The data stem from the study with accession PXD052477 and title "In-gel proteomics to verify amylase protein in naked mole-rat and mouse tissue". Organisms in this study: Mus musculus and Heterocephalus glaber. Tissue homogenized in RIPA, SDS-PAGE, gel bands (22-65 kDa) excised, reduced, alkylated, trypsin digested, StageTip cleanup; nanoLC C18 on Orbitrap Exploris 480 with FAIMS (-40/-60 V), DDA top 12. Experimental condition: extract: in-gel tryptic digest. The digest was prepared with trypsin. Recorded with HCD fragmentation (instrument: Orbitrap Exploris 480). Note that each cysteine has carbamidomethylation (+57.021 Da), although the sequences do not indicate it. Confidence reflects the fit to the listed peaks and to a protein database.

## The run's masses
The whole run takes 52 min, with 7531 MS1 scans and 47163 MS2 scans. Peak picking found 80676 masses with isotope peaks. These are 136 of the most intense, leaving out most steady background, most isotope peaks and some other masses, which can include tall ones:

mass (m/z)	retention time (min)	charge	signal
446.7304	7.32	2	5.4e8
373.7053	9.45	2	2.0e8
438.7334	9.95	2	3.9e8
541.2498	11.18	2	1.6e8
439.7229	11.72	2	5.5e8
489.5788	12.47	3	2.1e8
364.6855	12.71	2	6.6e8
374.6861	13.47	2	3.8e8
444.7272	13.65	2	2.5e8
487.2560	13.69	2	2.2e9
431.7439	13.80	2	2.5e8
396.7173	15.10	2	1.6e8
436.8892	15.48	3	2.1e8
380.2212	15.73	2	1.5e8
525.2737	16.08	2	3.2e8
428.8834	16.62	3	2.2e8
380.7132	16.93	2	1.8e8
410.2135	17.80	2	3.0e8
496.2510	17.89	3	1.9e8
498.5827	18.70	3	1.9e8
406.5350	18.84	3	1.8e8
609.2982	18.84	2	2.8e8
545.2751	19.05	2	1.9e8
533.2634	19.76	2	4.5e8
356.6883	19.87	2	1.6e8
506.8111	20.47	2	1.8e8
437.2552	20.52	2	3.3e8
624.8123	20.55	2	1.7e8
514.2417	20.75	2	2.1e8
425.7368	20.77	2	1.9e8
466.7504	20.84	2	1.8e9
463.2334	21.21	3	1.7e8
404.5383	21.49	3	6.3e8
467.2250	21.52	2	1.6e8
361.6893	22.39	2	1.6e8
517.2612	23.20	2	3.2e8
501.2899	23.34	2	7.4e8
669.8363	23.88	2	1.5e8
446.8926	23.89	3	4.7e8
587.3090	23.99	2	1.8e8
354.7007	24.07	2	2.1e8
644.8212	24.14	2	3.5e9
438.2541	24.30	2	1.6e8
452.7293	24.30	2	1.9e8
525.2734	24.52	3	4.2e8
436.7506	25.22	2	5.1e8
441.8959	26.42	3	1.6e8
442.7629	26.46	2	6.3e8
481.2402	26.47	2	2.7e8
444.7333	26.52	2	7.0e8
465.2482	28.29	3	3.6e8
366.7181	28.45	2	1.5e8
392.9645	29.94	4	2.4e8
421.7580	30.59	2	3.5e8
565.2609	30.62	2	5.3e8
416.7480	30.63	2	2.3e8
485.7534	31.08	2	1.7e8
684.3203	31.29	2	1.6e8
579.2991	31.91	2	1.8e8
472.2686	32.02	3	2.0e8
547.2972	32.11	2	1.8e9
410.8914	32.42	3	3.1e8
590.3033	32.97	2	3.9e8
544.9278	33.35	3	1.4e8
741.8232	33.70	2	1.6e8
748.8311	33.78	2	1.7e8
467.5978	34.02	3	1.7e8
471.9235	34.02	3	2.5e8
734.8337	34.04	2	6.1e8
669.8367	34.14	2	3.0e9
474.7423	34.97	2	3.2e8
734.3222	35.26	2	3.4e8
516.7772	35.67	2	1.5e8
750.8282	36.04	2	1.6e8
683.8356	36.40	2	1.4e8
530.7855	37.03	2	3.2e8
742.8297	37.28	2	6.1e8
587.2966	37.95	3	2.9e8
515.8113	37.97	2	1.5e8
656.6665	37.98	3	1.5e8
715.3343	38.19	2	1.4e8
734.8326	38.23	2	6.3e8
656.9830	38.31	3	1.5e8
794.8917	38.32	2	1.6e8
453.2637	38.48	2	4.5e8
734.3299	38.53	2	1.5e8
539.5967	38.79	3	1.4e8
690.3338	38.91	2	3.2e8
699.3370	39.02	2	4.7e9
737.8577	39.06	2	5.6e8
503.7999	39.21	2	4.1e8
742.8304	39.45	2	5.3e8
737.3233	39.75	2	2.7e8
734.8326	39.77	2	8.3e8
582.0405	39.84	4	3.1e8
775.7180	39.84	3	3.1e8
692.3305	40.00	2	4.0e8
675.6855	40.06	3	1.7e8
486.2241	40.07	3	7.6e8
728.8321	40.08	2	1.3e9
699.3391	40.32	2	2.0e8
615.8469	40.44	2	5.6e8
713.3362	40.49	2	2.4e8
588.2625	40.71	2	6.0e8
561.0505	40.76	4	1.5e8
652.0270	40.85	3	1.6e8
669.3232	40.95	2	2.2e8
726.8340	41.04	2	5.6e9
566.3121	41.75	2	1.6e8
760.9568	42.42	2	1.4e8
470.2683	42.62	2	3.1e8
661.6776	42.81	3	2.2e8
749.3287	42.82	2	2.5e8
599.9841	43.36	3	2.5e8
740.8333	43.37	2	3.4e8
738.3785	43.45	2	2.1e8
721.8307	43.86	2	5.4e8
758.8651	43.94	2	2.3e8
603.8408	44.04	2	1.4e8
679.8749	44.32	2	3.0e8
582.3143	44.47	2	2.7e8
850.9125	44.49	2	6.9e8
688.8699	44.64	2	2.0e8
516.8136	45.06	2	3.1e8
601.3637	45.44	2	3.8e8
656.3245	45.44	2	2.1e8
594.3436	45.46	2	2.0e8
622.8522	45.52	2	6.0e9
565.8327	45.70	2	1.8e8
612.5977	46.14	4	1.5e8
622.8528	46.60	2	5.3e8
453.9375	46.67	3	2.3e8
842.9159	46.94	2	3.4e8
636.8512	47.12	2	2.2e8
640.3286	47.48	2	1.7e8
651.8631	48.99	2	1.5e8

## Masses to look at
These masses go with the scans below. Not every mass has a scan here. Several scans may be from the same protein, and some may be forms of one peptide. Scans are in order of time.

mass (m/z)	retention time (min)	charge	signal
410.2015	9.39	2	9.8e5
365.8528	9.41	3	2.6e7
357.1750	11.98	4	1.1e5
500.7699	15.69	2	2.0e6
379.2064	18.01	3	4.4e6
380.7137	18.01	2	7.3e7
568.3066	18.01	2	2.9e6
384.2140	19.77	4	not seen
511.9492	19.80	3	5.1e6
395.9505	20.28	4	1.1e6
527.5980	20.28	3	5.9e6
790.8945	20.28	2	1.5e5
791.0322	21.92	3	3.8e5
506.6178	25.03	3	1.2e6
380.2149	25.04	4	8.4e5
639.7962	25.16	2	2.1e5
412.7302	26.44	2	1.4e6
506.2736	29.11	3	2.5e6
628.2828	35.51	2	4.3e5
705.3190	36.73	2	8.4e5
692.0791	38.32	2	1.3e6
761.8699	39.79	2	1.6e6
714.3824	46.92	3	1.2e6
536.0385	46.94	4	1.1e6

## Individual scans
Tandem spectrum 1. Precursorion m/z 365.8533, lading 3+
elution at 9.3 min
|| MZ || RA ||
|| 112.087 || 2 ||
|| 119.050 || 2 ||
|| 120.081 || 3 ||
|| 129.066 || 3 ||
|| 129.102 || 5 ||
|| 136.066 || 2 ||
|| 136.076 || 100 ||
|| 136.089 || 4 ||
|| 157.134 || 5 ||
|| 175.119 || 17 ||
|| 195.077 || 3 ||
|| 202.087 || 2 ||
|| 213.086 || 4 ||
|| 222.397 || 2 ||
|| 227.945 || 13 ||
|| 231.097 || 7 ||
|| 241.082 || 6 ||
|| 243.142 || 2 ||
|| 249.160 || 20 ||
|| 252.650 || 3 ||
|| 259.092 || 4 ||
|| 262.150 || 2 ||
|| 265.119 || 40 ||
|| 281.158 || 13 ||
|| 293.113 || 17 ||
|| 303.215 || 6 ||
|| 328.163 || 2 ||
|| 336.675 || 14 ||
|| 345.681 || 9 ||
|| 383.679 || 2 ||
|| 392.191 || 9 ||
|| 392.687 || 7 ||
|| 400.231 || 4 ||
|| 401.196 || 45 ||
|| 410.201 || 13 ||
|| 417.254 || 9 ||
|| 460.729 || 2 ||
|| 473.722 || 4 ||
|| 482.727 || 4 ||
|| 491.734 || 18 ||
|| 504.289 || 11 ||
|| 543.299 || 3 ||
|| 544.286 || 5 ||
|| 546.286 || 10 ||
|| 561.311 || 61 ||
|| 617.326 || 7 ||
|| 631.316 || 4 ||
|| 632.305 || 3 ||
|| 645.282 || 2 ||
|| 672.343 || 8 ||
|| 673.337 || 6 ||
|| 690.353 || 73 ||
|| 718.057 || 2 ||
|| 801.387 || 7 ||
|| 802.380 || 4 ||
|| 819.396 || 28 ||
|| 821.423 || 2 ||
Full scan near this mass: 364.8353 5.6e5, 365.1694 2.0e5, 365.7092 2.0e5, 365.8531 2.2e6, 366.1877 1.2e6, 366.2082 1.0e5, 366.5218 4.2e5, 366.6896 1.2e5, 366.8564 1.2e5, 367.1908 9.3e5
Peptide matches:
  LYEEGSNKR, 0.99
Protein: Proteasome subunit alpha type-3 (Psma3, O70435, Mus musculus)
Interpreted peaks:
136.076 immonium Y
690.353 y6
561.311 y5
401.196 y7-H2O++
265.119 int(YE-CO)
819.396 y7
249.160 a2
491.734 y8++
293.113 int(YE)
175.119 y1
336.675 y6-H2O++
281.158 y5++
410.201 y7++
504.289 y4
345.681 y6++
417.254 y3
672.343 y6-H2O
231.097 int(EE-CO)
801.387 y7-H2O
241.082 int(EE-H2O)
303.215 y2
544.286 y5-NH3
259.092 int(EE)
400.231 y3-NH3
482.727 y8-H2O++
252.650 y4++
543.299 y5-H2O
112.087 immonium R-NH3

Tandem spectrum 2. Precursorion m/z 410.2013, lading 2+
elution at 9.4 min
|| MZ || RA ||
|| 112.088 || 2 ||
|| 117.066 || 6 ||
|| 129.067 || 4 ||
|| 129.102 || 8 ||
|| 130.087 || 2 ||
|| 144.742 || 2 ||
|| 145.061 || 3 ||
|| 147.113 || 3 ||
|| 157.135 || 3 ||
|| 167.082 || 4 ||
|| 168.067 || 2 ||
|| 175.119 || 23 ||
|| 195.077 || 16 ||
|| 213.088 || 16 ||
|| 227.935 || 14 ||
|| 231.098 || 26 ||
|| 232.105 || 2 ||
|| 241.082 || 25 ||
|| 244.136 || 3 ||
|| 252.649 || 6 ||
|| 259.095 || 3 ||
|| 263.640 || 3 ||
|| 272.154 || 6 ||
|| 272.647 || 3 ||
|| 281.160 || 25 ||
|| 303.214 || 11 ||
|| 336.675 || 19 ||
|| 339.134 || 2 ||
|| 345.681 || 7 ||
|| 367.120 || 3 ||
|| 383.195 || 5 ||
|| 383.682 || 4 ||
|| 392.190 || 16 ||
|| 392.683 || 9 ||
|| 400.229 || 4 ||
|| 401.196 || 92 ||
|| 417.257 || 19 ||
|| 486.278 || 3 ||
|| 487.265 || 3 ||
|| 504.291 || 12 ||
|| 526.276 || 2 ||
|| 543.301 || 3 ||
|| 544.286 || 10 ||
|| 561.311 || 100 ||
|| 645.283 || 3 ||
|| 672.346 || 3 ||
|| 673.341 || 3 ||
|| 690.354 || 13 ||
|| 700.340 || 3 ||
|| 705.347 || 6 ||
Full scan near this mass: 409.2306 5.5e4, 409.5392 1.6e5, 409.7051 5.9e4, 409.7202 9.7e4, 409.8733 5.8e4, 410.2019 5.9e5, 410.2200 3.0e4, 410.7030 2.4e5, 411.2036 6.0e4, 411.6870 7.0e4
Relative to scan 1, the neutral mass is about 276.15 Da lighter. The two peak together, so the shorter may have broken off the longer in the ion source. The peaks in common include scan 1's y2, y3, y4, y4++, y5, y5++, y6 and y6++.
Peptide matches:
  EEGSNKR, 0.99
Protein: Proteasome subunit alpha type-3 (Psma3, O70435, Mus musculus)
Interpreted peaks:
561.311 y5
401.196 p-H2O++
231.098 a2
281.160 y5++
241.082 b2-H2O
175.119 y1
336.675 y6-H2O++
417.257 y3
690.354 y6
504.291 y4
303.214 y2
544.286 y5-NH3
345.681 y6++
252.649 y4++
272.154 y5-H2O++
117.066 int(GS-CO)
400.229 y3-NH3
543.301 y5-H2O
259.095 b2
645.283 b6
487.265 y4-NH3
672.346 y6-H2O
145.061 int(GS)
272.647 y5-NH3++
244.136 y4-NH3++
486.278 y4-H2O
112.088 immonium R-NH3

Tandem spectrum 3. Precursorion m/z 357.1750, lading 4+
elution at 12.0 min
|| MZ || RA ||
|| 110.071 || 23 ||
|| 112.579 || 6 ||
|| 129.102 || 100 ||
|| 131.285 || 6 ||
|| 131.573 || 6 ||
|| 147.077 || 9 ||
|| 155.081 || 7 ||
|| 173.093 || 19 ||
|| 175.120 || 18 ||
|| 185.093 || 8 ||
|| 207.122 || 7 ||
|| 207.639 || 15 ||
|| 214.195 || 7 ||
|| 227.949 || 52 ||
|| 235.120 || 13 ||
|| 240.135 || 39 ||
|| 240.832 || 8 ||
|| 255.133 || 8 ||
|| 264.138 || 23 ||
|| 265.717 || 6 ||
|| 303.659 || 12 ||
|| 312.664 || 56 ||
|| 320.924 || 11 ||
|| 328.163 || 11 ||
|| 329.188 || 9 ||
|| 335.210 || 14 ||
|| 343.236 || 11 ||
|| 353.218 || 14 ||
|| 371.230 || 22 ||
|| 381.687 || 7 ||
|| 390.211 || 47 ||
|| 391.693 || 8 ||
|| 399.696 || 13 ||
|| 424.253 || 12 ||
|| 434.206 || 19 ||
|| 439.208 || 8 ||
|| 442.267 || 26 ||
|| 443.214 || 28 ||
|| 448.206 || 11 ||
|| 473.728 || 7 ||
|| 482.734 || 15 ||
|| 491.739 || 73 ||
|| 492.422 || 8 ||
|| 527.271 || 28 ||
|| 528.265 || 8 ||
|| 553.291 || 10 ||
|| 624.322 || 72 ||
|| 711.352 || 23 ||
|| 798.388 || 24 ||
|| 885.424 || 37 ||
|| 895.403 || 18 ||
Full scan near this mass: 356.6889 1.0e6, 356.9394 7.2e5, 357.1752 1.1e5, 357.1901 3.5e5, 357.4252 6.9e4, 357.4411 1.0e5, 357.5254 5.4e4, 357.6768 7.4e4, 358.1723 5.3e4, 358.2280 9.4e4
Peptide matches: not identified

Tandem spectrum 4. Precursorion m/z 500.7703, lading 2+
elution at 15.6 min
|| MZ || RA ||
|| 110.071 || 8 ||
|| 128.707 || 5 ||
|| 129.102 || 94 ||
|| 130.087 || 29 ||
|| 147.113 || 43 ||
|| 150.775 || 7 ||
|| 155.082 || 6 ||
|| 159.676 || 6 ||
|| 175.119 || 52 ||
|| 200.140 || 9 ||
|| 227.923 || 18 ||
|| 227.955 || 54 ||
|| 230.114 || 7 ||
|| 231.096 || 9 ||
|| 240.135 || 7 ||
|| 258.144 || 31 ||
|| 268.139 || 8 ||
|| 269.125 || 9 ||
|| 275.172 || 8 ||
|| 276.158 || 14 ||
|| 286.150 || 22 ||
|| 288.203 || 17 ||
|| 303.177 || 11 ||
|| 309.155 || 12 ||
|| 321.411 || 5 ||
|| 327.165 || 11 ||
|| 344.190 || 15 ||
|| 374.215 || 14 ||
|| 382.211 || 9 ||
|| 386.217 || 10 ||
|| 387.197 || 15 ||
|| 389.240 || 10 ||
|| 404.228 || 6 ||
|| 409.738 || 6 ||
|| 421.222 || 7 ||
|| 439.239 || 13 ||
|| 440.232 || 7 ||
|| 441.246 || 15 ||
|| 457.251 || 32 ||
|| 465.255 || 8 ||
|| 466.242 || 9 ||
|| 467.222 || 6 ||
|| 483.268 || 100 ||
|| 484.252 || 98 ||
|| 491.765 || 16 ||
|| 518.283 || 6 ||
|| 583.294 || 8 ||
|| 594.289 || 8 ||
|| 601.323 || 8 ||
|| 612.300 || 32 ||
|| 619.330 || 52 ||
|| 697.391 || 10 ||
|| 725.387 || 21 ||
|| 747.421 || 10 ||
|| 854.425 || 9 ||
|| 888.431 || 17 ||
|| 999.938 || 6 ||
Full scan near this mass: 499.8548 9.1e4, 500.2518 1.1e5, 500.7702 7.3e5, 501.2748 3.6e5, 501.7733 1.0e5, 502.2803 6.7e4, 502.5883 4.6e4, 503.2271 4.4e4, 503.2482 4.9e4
Peptide matches:
  (pyro)-QAAKTEIEK, 0.99
Protein: Proteasome subunit alpha type-3 (Psma3, O70435, Mus musculus)
Interpreted peaks:
129.102 y1-H2O
619.330 y5
147.113 y1
612.300 b6
258.144 y2-H2O
130.087 y1-NH3
725.387 b7
491.765 p-H2O++
276.158 y2
374.215 y6++
389.240 y3
747.421 y6
697.391 a7
854.425 b8
382.211 b4
601.323 y5-H2O
594.289 b6-H2O
465.255 b5-H2O
518.283 y4
409.738 y7++
155.082 a2

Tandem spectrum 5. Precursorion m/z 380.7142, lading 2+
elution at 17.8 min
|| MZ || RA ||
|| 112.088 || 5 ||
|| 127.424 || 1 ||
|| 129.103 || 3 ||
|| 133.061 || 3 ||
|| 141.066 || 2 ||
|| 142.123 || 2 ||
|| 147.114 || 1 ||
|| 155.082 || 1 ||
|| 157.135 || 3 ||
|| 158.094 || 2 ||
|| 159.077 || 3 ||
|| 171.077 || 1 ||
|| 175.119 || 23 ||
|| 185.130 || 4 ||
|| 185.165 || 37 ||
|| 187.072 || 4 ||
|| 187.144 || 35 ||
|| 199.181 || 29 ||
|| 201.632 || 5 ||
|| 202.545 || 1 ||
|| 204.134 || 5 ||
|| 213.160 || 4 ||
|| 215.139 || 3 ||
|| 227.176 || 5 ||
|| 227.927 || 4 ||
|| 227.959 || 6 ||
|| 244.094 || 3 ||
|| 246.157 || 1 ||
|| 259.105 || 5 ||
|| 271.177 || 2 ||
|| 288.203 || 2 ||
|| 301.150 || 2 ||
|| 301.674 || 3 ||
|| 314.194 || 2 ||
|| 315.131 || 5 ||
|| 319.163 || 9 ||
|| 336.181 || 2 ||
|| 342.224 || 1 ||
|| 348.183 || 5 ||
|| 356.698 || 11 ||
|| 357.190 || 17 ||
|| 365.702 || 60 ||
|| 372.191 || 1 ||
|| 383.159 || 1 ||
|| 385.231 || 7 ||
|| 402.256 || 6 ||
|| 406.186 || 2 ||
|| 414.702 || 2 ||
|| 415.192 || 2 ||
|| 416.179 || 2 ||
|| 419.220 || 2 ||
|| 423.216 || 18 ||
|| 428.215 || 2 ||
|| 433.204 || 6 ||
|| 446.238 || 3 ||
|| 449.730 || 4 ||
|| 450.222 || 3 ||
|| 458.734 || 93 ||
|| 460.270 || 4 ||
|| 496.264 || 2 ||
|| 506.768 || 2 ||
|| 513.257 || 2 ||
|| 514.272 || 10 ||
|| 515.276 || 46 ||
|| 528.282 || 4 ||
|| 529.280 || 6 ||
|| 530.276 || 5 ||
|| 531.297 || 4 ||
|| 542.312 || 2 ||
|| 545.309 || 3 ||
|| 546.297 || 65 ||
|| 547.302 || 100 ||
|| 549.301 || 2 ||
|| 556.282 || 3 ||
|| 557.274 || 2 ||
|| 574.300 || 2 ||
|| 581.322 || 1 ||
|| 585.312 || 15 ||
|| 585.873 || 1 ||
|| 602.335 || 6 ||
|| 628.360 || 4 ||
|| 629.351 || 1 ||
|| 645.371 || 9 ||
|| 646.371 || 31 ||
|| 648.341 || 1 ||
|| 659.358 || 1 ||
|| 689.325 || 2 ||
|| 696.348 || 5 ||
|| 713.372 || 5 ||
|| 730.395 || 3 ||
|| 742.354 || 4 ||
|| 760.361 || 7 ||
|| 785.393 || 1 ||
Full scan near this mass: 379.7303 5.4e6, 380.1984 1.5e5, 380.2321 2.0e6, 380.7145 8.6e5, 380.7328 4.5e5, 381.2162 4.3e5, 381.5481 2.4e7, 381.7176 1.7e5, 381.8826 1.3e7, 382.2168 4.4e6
Peptide matches: no reliable match

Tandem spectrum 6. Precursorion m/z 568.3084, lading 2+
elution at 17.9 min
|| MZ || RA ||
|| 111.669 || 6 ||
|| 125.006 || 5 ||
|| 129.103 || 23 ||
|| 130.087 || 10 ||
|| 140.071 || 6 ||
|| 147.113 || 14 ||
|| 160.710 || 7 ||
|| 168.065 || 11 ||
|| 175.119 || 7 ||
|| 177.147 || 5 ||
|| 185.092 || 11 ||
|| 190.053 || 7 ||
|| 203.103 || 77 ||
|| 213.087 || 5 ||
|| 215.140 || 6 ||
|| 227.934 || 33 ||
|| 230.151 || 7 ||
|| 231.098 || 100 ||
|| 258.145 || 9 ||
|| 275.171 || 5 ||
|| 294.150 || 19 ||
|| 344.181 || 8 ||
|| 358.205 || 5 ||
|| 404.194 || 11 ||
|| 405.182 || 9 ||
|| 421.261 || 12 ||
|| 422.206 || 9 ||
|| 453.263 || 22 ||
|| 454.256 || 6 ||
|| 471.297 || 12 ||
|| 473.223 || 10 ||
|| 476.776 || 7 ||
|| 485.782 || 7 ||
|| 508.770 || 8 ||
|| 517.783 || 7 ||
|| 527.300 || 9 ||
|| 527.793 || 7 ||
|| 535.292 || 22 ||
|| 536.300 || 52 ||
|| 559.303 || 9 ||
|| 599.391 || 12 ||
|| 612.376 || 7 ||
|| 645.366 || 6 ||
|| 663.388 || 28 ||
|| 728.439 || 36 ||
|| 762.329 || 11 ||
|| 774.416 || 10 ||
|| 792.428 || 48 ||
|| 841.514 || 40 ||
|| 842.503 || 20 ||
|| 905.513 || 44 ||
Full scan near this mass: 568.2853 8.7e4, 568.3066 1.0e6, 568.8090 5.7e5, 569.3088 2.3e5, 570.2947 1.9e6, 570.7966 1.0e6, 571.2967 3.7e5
Peptide matches:
  TEIEKLQM(ox)K, 0.99
Protein: Proteasome subunit alpha type-3 (Psma3, O70435, Mus musculus)
Interpreted peaks:
231.098 b2
203.103 a2
792.428 y6
905.513 y7
841.514 y7-CH4SO
663.388 y5
129.103 y1-H2O
535.292 y4
453.263 y7++
294.150 y2
147.113 y1
471.297 y4-CH4SO
421.261 y7-CH4SO++
599.391 y5-CH4SO
404.194 y3-H2O
473.223 b4
774.416 y6-H2O
130.087 y1-NH3
422.206 y3
559.303 p-H2O++
258.145 int(EK)
405.182 y3-NH3
508.770 y8-H2O++
344.181 b3
485.782 y8-CH4SO++
517.783 y8++
230.151 y2-CH4SO
213.087 b2-H2O

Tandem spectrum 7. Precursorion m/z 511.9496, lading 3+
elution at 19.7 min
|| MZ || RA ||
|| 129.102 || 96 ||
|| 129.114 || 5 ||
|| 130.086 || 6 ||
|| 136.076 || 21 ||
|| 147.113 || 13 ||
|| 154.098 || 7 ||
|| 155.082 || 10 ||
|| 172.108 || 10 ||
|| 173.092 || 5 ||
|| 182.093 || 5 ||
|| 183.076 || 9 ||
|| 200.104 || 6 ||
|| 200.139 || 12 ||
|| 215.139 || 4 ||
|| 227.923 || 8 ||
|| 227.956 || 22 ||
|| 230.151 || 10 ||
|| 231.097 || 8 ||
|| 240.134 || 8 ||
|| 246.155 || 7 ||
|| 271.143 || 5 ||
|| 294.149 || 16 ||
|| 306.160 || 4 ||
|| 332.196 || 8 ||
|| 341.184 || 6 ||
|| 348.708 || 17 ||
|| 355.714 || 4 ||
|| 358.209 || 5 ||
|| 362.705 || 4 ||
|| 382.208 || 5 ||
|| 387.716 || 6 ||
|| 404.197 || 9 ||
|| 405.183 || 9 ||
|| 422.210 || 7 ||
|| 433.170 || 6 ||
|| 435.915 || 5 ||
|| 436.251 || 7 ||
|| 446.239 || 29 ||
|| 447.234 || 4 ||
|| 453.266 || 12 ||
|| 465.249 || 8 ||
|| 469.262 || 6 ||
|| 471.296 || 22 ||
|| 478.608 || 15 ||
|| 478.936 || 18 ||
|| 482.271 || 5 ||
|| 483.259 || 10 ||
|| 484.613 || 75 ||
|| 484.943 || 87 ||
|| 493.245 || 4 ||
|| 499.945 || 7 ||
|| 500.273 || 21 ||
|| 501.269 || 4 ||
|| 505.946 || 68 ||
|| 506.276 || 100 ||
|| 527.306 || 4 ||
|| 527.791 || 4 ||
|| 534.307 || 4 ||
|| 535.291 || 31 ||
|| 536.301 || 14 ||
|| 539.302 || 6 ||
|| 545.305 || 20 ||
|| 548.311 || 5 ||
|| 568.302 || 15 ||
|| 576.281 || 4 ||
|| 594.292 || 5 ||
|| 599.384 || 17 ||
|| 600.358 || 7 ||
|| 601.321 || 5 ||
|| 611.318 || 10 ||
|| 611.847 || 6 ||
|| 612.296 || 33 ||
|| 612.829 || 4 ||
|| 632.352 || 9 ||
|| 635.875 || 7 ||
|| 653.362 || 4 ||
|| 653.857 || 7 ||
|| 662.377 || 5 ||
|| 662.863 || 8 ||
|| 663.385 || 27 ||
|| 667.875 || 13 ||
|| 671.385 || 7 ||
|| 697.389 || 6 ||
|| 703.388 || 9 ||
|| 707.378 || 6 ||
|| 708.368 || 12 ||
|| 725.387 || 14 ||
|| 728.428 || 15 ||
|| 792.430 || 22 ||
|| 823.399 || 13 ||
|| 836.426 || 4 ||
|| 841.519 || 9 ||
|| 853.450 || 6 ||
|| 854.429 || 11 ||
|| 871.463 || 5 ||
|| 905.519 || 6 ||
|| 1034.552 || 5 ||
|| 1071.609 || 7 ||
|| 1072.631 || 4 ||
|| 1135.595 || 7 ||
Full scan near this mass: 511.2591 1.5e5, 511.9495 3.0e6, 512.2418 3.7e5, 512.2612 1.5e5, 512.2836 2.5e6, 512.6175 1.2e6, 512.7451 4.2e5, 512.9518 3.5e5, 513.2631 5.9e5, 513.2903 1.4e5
Compared with scan 6, the neutral mass is about 398.22 Da heavier. Recurring here: that scan's y1, y2, y3, y4, y5, y6, y7 and y7++. Shifted by that mass: that scan's b4 to 871.463 (b8 here).
Peptide matches:
  QAAKTEIEKLQM(ox)K, 0.99
Protein: Proteasome subunit alpha type-3 (Psma3, O70435, Mus musculus)
Interpreted peaks:
506.276 p-NH3+++
129.102 y1-H2O
505.946 p-H2O+++
612.296 b6-NH3
535.291 y4
663.385 y5
471.296 y4-CH4SO
792.430 y6
500.273 b5
294.149 y2
728.428 y6-CH4SO
568.302 y9++
725.387 b7-NH3
147.113 y1
667.875 y11++
200.139 int(AK)
453.266 y7++
854.429 b8-NH3
611.318 b6-H2O
483.259 b5-NH3
172.108 a2
230.151 y2-CH4SO
183.076 b2-NH3
632.352 y10++
404.197 y3-H2O
405.183 y3-NH3
841.519 y7-CH4SO
703.388 y12++
231.097 int(TE)
332.196 y5++
1135.595 y9
635.875 y11-CH4SO++
422.210 y3
600.358 y10-CH4SO++
1071.609 y9-CH4SO
611.847 b11-H2O++
130.086 y1-NH3
853.450 b8-H2O
905.519 y7
469.262 y12+++
387.716 y6-H2O++
200.104 b2
358.209 y3-CH4SO
548.311 b10-NH3++
271.143 b3
871.463 b8
182.093 b2-H2O
1034.552 y8
482.271 b5-H2O
382.208 b4-NH3
306.160 b6-H2O++
362.705 b7-H2O++

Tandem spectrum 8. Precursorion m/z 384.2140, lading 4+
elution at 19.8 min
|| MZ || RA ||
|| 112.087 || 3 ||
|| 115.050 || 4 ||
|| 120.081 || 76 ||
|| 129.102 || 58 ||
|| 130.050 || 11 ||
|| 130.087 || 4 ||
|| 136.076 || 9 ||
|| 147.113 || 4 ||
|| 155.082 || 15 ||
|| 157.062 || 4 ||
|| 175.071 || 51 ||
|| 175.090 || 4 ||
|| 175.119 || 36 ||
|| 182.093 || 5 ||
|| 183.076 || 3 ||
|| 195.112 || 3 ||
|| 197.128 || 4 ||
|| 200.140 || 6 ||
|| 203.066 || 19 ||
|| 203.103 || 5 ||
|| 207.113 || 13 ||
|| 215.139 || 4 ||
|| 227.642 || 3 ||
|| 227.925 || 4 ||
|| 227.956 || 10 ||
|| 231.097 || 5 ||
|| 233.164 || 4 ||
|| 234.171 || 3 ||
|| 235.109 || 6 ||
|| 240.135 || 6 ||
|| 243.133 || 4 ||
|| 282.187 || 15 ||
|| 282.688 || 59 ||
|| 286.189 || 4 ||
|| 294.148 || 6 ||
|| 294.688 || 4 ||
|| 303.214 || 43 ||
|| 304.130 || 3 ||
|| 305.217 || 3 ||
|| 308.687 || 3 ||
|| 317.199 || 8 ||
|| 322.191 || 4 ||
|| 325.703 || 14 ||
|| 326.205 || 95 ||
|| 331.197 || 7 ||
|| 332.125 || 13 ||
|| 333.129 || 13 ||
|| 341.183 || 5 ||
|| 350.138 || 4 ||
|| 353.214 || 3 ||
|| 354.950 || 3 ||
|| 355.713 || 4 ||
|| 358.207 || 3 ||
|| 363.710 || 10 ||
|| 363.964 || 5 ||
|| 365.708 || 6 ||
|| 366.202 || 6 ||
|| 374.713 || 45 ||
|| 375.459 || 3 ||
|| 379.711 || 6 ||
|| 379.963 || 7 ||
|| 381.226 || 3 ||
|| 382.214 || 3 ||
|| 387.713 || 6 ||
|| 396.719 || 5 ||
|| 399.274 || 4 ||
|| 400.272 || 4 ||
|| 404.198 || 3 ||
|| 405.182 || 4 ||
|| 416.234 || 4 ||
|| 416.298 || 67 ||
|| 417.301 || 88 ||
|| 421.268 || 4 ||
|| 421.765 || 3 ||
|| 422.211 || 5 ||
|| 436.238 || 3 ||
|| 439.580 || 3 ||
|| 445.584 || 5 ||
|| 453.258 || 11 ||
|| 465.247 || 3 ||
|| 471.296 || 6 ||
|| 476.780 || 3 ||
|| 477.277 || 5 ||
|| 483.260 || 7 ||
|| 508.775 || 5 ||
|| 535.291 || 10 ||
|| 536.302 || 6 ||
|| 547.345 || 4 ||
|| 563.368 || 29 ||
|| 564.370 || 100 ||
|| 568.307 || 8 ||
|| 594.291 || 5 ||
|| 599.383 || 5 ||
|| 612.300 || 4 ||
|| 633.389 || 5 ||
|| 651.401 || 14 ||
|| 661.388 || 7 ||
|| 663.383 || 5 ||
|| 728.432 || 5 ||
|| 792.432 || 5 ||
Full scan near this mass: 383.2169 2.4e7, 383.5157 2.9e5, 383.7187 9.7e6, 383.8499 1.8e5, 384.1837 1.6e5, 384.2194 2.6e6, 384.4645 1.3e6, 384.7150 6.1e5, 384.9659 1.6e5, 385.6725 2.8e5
Same neutral mass as scan 7, in a different charge state and at about the same time. The peaks in common include scan 7's y1, y2, y3, y4, y5, y6, y7++ and y9++.
Peptide matches:
  QAAKTEIEKLQM(ox)K, 0.90
Protein: Proteasome subunit alpha type-3 (Psma3, O70435, Mus musculus)
Interpreted peaks:
129.102 y1-H2O
453.258 y7++
535.291 y4
568.307 y9++
379.963 p-NH3++++
483.260 b5-NH3
379.711 p-H2O++++
471.296 y4-CH4SO
387.713 y6-H2O++
294.148 y2
445.584 y11+++
182.093 b2-H2O
663.383 y5
728.432 y6-CH4SO
792.432 y6
508.775 y8-H2O++
422.211 y3
396.719 y6++
612.300 b6-NH3
147.113 y1
130.087 y1-NH3
405.182 y3-NH3
404.198 y3-H2O
358.207 y3-CH4SO
183.076 b2-NH3
381.226 b4-H2O
382.214 b4-NH3

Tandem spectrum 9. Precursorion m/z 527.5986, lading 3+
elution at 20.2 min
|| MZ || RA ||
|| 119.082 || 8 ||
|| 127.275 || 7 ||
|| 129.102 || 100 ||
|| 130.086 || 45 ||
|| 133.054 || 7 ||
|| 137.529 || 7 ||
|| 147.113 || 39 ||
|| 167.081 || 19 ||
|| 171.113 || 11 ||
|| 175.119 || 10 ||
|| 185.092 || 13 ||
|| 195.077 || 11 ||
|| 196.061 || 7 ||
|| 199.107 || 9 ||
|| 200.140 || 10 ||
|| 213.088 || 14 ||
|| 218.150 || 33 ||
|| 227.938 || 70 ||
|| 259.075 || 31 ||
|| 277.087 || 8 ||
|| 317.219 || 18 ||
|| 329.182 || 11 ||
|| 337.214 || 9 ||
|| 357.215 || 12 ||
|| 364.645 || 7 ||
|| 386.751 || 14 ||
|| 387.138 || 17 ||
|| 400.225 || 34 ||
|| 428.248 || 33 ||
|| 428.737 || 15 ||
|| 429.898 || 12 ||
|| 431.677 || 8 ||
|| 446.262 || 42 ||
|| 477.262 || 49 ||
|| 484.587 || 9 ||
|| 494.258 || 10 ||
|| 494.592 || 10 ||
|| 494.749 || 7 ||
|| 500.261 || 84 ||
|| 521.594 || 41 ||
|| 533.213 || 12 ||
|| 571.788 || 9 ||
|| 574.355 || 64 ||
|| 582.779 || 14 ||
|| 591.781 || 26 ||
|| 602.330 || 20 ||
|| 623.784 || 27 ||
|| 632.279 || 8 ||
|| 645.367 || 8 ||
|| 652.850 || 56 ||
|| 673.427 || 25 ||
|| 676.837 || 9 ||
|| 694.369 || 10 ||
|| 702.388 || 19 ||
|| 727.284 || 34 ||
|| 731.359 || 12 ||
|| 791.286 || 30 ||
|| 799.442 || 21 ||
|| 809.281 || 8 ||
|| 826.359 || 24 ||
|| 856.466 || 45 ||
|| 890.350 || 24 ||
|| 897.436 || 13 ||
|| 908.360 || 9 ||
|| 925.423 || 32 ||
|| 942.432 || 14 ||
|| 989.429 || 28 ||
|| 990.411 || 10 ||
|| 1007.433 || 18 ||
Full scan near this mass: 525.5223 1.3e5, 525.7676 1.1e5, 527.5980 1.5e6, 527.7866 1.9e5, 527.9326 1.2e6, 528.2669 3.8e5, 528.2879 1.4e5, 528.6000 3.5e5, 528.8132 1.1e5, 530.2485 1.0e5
Peptide matches:
  EM(ox)TCRDVVKEVAK, 0.99
Protein: Proteasome subunit alpha type-3 (Psma3, O70435, Mus musculus)
Interpreted peaks:
129.102 y1-H2O
574.355 y5
652.850 y11++
130.086 y1-NH3
446.262 y4
521.594 p-H2O+++
147.113 y1
218.150 y2
428.248 y4-H2O
259.075 b2-H2O
791.286 b6-H2O
989.429 b8-H2O
623.784 b10-H2O++
673.427 y6
890.350 b7-H2O
602.330 y10++
1007.433 b8
317.219 y3
386.751 y7++
213.088 b2-CH4SO
357.215 int(VKE)
533.213 int(TCRD)
171.113 int(VA)
990.411 b8-NH3
200.140 y2-H2O
484.587 y12+++
908.360 b7
337.214 y6++
277.087 b2
809.281 b6

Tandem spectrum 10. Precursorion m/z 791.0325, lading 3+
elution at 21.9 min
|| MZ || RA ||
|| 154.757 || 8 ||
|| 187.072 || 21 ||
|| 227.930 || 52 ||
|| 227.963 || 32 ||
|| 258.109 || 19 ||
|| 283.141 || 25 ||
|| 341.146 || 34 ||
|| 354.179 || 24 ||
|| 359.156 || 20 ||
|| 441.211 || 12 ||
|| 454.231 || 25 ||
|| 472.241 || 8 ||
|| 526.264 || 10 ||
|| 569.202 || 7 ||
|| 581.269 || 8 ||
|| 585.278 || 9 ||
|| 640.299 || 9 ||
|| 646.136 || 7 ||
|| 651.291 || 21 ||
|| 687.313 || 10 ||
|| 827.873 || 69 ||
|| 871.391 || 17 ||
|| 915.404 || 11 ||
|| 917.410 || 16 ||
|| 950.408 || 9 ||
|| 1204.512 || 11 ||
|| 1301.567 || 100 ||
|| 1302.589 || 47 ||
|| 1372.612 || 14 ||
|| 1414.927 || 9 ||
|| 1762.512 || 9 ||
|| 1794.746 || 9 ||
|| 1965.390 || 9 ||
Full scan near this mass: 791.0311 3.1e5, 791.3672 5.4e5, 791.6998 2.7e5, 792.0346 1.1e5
Peptide matches:
  DAATLASSPGQAPASESSGTHDASR, 0.90
Protein: Sulfhydryl oxidase (Gfer, A0AAX6QDM3, Heterocephalus glaber)
Interpreted peaks:
1301.567 y13
827.873 y17++
341.146 b4-H2O
283.141 int(PGQ)
454.231 b5-H2O
354.179 int(PGQA)
651.291 y13++
187.072 b2
359.156 b4
258.109 b3
871.391 y18++
917.410 y9
1372.612 y14
1204.512 y12
585.278 y5
950.408 y20++
472.241 b5

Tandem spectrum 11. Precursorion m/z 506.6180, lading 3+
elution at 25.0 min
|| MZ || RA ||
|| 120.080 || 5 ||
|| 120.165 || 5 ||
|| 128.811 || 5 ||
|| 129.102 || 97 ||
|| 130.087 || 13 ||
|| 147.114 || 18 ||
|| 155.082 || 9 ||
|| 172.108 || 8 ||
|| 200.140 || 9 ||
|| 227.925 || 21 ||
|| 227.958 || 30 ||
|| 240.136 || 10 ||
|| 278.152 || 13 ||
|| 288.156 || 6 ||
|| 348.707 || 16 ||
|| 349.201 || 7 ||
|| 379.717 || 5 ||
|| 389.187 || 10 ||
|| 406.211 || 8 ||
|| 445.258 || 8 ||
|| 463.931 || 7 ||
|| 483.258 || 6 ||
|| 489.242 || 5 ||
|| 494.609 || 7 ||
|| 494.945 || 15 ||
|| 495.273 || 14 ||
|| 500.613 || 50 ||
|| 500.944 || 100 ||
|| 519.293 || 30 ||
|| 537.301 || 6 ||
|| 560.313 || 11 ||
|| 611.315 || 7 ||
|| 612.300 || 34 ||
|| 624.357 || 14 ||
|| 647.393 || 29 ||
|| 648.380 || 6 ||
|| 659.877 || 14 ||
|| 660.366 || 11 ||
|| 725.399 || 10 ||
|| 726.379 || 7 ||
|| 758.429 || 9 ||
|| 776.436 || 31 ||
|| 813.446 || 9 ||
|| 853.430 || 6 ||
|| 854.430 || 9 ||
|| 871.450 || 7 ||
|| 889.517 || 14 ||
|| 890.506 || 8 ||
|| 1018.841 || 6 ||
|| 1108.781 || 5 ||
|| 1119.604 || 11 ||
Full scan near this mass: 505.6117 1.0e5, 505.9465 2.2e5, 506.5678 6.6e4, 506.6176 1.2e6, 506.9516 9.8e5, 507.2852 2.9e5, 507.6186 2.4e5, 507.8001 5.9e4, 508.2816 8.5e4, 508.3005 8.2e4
Compared with scan 8, the neutral mass is about 15.99 Da lighter. Shared peaks include that scan's y1. Moved by the same mass: that scan's y2 to 278.152, y3 to 406.211, y4 to 519.293, y5 to 647.393, y6 to 776.436.
Peptide matches:
  QAAKTEIEKLQMK, 0.99
Protein: Proteasome subunit alpha type-3 (Psma3, O70435, Mus musculus)
Interpreted peaks:
500.944 p-NH3+++
129.102 y1-H2O
500.613 p-H2O+++
612.300 b6-NH3
776.436 y6
519.293 y4
647.393 y5
147.114 y1
624.357 y10++
659.877 y11++
889.517 y7
130.087 y1-NH3
278.152 y2
560.313 y9++
1119.604 y9
389.187 y3-NH3
200.140 int(AK)
758.429 y6-H2O
854.430 b8-NH3
172.108 a2
406.211 y3
445.258 y7++
611.315 b6-H2O
463.931 y12+++
871.450 b8
483.258 b5-NH3
853.430 b8-H2O
379.717 y6-H2O++

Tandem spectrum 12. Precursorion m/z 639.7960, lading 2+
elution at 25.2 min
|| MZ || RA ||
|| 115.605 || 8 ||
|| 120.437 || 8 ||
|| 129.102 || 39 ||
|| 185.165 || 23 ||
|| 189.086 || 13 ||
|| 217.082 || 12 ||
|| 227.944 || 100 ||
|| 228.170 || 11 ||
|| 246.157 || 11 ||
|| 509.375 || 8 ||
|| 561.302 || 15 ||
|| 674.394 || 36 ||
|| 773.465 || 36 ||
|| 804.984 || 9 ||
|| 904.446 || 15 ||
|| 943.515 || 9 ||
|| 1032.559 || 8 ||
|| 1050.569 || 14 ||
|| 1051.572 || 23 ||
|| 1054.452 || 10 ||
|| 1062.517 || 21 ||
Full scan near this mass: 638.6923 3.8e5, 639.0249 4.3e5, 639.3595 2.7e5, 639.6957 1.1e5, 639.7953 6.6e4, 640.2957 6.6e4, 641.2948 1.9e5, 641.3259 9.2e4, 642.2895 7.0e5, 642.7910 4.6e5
Peptide matches:
  SEGTDDLVTDAR, 0.90
Protein: Sulfhydryl oxidase (Gfer, A0AAX6QDM3, Heterocephalus glaber)
Interpreted peaks:
674.394 y6
1062.517 y10
561.302 y5
904.446 y8
189.086 a2
217.082 b2
246.157 y2

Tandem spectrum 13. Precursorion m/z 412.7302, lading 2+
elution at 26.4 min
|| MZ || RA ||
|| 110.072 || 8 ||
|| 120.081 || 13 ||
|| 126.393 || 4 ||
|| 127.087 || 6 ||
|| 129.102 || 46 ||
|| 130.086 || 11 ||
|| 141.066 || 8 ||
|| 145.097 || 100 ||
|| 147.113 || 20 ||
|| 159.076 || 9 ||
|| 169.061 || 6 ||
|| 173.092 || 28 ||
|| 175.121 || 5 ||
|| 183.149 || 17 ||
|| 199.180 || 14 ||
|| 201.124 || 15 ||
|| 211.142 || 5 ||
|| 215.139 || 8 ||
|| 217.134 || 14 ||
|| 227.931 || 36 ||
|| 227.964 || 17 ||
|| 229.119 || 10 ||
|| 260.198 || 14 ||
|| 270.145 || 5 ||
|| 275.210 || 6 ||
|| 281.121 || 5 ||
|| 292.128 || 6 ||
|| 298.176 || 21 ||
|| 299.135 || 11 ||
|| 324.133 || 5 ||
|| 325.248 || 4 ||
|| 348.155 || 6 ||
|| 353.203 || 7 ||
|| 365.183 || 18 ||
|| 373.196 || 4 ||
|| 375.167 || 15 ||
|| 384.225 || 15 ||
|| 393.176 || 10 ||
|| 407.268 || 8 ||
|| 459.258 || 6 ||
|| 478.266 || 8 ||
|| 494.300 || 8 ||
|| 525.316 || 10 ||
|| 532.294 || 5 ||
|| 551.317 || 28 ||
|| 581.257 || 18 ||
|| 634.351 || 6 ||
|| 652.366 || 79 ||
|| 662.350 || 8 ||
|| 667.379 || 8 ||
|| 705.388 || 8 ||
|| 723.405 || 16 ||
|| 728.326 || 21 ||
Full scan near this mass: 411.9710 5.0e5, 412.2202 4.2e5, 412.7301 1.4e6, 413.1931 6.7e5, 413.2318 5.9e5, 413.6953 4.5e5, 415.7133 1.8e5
Peptide matches:
  TATGSFLK, 0.99
Protein: Bifunctional phosphoribosylaminoimidazole carboxylase/phosphoribosylaminoimidazole succinocarboxamide synthetase (PAICS, A0A0P6JDL8, Heterocephalus glaber)
Interpreted peaks:
145.097 a2
652.366 y6
129.102 y1-H2O
173.092 b2
551.317 y5
147.113 y1
723.405 y7
260.198 y2
120.081 immonium F
130.086 y1-NH3
393.176 int(TGSF)
159.076 int(TG)
494.300 y4
705.388 y7-H2O
141.066 int(TG-H2O)
407.268 y3
353.203 y7-H2O++
634.351 y6-H2O
292.128 int(GSF)

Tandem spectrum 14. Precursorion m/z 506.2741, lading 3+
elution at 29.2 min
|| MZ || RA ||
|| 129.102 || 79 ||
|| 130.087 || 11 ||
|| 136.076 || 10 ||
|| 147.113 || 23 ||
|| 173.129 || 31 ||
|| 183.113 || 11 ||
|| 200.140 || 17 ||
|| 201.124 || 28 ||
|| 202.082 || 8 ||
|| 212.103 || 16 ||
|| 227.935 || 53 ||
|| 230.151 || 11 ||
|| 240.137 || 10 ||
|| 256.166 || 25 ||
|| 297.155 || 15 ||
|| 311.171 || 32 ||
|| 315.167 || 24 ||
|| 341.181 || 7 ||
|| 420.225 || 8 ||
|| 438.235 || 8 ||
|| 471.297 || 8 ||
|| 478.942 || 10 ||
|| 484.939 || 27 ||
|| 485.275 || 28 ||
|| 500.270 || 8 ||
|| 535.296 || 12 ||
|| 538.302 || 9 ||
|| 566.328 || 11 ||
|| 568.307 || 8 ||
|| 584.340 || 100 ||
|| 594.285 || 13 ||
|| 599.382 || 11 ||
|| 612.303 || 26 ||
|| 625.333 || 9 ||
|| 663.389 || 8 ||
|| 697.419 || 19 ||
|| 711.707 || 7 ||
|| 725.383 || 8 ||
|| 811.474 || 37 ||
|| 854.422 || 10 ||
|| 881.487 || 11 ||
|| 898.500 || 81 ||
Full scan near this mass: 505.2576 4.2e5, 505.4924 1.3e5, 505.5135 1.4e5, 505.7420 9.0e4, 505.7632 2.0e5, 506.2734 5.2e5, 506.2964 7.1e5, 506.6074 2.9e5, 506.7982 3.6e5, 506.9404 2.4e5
Relative to scan 8, this peptide measures about 17.03 Da lighter. Recurring here: that scan's y1, y4, y5 and y9++.
Peptide matches:
  (pyro)-QAAKTEIEKLQM(ox)K, 0.90
Protein: Proteasome subunit alpha type-3 (Psma3, O70435, Mus musculus)
Interpreted peaks:
129.102 y1-H2O
485.275 p-CH4SO+++ 13C
484.939 p-CH4SO+++
612.303 b6
147.113 y1
594.285 b6-H2O
535.296 y4
130.087 y1-NH3
230.151 y2-CH4SO
854.422 b8
663.389 y5
568.307 y9++
471.297 y4-CH4SO
500.270 p-H2O+++
725.383 b7

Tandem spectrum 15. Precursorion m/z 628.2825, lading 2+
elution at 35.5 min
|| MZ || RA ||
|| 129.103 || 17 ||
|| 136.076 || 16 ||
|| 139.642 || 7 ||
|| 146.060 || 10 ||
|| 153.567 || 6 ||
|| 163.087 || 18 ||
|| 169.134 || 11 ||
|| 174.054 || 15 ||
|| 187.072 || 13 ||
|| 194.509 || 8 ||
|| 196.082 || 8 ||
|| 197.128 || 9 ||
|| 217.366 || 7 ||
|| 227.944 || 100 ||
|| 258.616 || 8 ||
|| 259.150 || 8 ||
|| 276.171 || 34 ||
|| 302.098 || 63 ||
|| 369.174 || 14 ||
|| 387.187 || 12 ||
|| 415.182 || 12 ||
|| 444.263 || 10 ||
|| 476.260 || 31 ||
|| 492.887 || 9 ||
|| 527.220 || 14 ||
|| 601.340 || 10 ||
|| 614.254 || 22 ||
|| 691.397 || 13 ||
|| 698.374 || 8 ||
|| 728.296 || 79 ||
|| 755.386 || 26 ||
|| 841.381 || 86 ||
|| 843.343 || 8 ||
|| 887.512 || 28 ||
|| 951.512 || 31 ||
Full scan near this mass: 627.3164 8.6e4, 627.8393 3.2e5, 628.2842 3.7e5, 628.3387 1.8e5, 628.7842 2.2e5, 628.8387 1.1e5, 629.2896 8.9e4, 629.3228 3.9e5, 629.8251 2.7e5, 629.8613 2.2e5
Peptide matches: not identified

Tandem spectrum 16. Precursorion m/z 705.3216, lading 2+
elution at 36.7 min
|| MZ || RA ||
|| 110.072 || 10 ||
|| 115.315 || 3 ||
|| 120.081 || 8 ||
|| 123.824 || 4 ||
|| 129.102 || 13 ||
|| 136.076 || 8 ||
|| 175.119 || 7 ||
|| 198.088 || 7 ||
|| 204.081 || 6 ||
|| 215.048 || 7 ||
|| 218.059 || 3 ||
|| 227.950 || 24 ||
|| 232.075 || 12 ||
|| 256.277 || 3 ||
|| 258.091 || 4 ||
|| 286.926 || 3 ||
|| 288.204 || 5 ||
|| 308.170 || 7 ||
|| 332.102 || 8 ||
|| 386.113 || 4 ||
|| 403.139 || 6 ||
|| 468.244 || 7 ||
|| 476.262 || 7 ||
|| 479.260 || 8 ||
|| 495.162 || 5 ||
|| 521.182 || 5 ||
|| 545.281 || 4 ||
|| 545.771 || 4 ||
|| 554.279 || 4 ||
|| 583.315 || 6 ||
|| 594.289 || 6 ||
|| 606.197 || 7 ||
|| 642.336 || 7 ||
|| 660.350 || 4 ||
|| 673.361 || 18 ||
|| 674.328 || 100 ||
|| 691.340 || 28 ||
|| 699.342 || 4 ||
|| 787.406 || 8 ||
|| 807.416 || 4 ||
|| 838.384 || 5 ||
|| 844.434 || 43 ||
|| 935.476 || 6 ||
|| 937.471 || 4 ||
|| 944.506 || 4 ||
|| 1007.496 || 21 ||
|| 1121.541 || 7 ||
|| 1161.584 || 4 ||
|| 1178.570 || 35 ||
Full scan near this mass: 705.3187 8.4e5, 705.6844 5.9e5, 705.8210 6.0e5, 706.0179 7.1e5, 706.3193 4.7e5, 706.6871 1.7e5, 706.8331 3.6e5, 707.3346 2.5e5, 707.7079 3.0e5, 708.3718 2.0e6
Peptide matches:
  ACGNYGIPCELR, 0.99
Protein: Bifunctional phosphoribosylaminoimidazole carboxylase/phosphoribosylaminoimidazole succinocarboxamide synthetase (PAICS, A0A0P6JDL8, Heterocephalus glaber)
Interpreted peaks:
674.328 y5
844.434 y7
1178.570 y10
1007.496 y8
232.075 b2
332.102 int(CGN)
787.406 y6
136.076 immonium Y
1121.541 y9
175.119 y1
606.197 b6-NH3
204.081 a2
403.139 b4
288.204 y2
495.162 int(CGNY)
258.091 int(PC)
386.113 b4-NH3
218.059 int(CG)
Further peaks fit a co-eluting peptide: IGHPAPSFQATAVM(ox)PDGQFK (3+, m/z 705.68): b3 308.170, b5 476.262, y4 479.260, y5 594.289, b7 660.350, y6 691.340, b8 807.416, b9 935.476

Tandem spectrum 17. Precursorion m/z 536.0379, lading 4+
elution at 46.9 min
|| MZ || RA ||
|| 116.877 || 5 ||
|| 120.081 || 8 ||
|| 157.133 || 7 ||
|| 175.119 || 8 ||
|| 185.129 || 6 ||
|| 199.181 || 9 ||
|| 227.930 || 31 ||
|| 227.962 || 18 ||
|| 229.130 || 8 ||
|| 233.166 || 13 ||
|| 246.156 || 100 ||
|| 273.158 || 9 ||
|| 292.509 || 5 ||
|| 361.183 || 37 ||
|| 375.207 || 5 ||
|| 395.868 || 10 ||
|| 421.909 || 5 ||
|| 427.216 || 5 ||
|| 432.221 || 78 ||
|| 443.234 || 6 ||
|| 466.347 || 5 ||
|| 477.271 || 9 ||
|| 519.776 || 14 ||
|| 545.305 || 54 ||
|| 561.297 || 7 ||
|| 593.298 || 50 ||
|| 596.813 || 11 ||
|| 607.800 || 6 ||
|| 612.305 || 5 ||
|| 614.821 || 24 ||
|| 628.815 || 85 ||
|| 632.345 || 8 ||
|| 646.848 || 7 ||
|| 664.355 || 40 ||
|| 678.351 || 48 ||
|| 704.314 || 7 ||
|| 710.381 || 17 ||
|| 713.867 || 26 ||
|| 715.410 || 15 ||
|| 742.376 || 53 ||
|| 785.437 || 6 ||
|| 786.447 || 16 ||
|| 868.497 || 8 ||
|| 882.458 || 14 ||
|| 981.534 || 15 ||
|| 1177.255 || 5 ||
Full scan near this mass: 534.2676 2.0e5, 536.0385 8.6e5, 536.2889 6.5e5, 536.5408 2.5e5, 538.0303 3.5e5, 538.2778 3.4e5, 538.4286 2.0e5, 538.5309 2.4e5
Peptide matches:
  LFNVDRHVGM(ox)AVAGLLADAR, 0.99
Protein: Proteasome subunit alpha type-3 (Psma3, O70435, Mus musculus)
Interpreted peaks:
246.156 y2
628.815 b11++
432.221 y4
545.305 y5
742.376 b14++
593.298 b10++
678.351 b12++
361.183 y3
713.867 b13++
786.447 y8
715.410 y7
981.534 b8
882.458 b7
519.776 b9++
233.166 a2
395.868 b10+++
273.158 y5++
868.497 y9-NH3
175.119 y1
120.081 immonium F
229.130 y2-NH3
157.133 int(LA-CO)
185.129 int(LA)
375.207 b3

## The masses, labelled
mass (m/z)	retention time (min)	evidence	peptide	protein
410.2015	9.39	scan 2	EEGSNKR	Psma3
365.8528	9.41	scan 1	LYEEGSNKR	Psma3
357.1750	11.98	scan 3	not assigned	-
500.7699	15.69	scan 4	(pyro)-QAAKTEIEK	Psma3
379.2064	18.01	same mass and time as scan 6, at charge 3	TEIEKLQM(ox)K	Psma3
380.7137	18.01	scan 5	not assigned	-
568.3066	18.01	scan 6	TEIEKLQM(ox)K	Psma3
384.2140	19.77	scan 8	QAAKTEIEKLQM(ox)K	Psma3
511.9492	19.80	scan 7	QAAKTEIEKLQM(ox)K	Psma3
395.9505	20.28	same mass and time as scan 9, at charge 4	EM(ox)TCRDVVKEVAK	Psma3
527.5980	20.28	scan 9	EM(ox)TCRDVVKEVAK	Psma3
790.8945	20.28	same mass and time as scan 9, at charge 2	EM(ox)TCRDVVKEVAK	Psma3
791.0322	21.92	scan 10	DAATLASSPGQAPASESSGTHDASR	Gfer
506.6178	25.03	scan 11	QAAKTEIEKLQMK	Psma3
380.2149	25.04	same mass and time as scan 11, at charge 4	QAAKTEIEKLQMK	Psma3
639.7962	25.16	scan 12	SEGTDDLVTDAR	Gfer
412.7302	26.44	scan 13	TATGSFLK	PAICS
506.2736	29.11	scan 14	(pyro)-QAAKTEIEKLQM(ox)K	Psma3
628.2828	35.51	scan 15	not assigned	-
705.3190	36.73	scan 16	ACGNYGIPCELR	PAICS
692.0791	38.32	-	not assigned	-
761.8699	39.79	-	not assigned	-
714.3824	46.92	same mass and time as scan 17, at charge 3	LFNVDRHVGM(ox)AVAGLLADAR	Psma3
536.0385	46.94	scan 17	LFNVDRHVGM(ox)AVAGLLADAR	Psma3

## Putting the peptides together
- Scans 1, 2, 4, 6, 7, 8, 9, 11, 14 and 17: 7 peptides of Proteasome subunit alpha type-3 (Psma3, O70435, Mus musculus). These scans cover residues 58-86 and 171-196 of its 255 residues.
- Scans 10 and 12: 2 peptides of Sulfhydryl oxidase (Gfer, A0AAX6QDM3, Heterocephalus glaber). These scans cover residues 140-151 and 159-183 of its 321 residues.
- Scans 13 and 16: 2 peptides of Bifunctional phosphoribosylaminoimidazole carboxylase/phosphoribosylaminoimidazole succinocarboxamide synthetase (PAICS, A0A0P6JDL8, Heterocephalus glaber). These scans cover residues 103-110 and 287-298 of its 425 residues.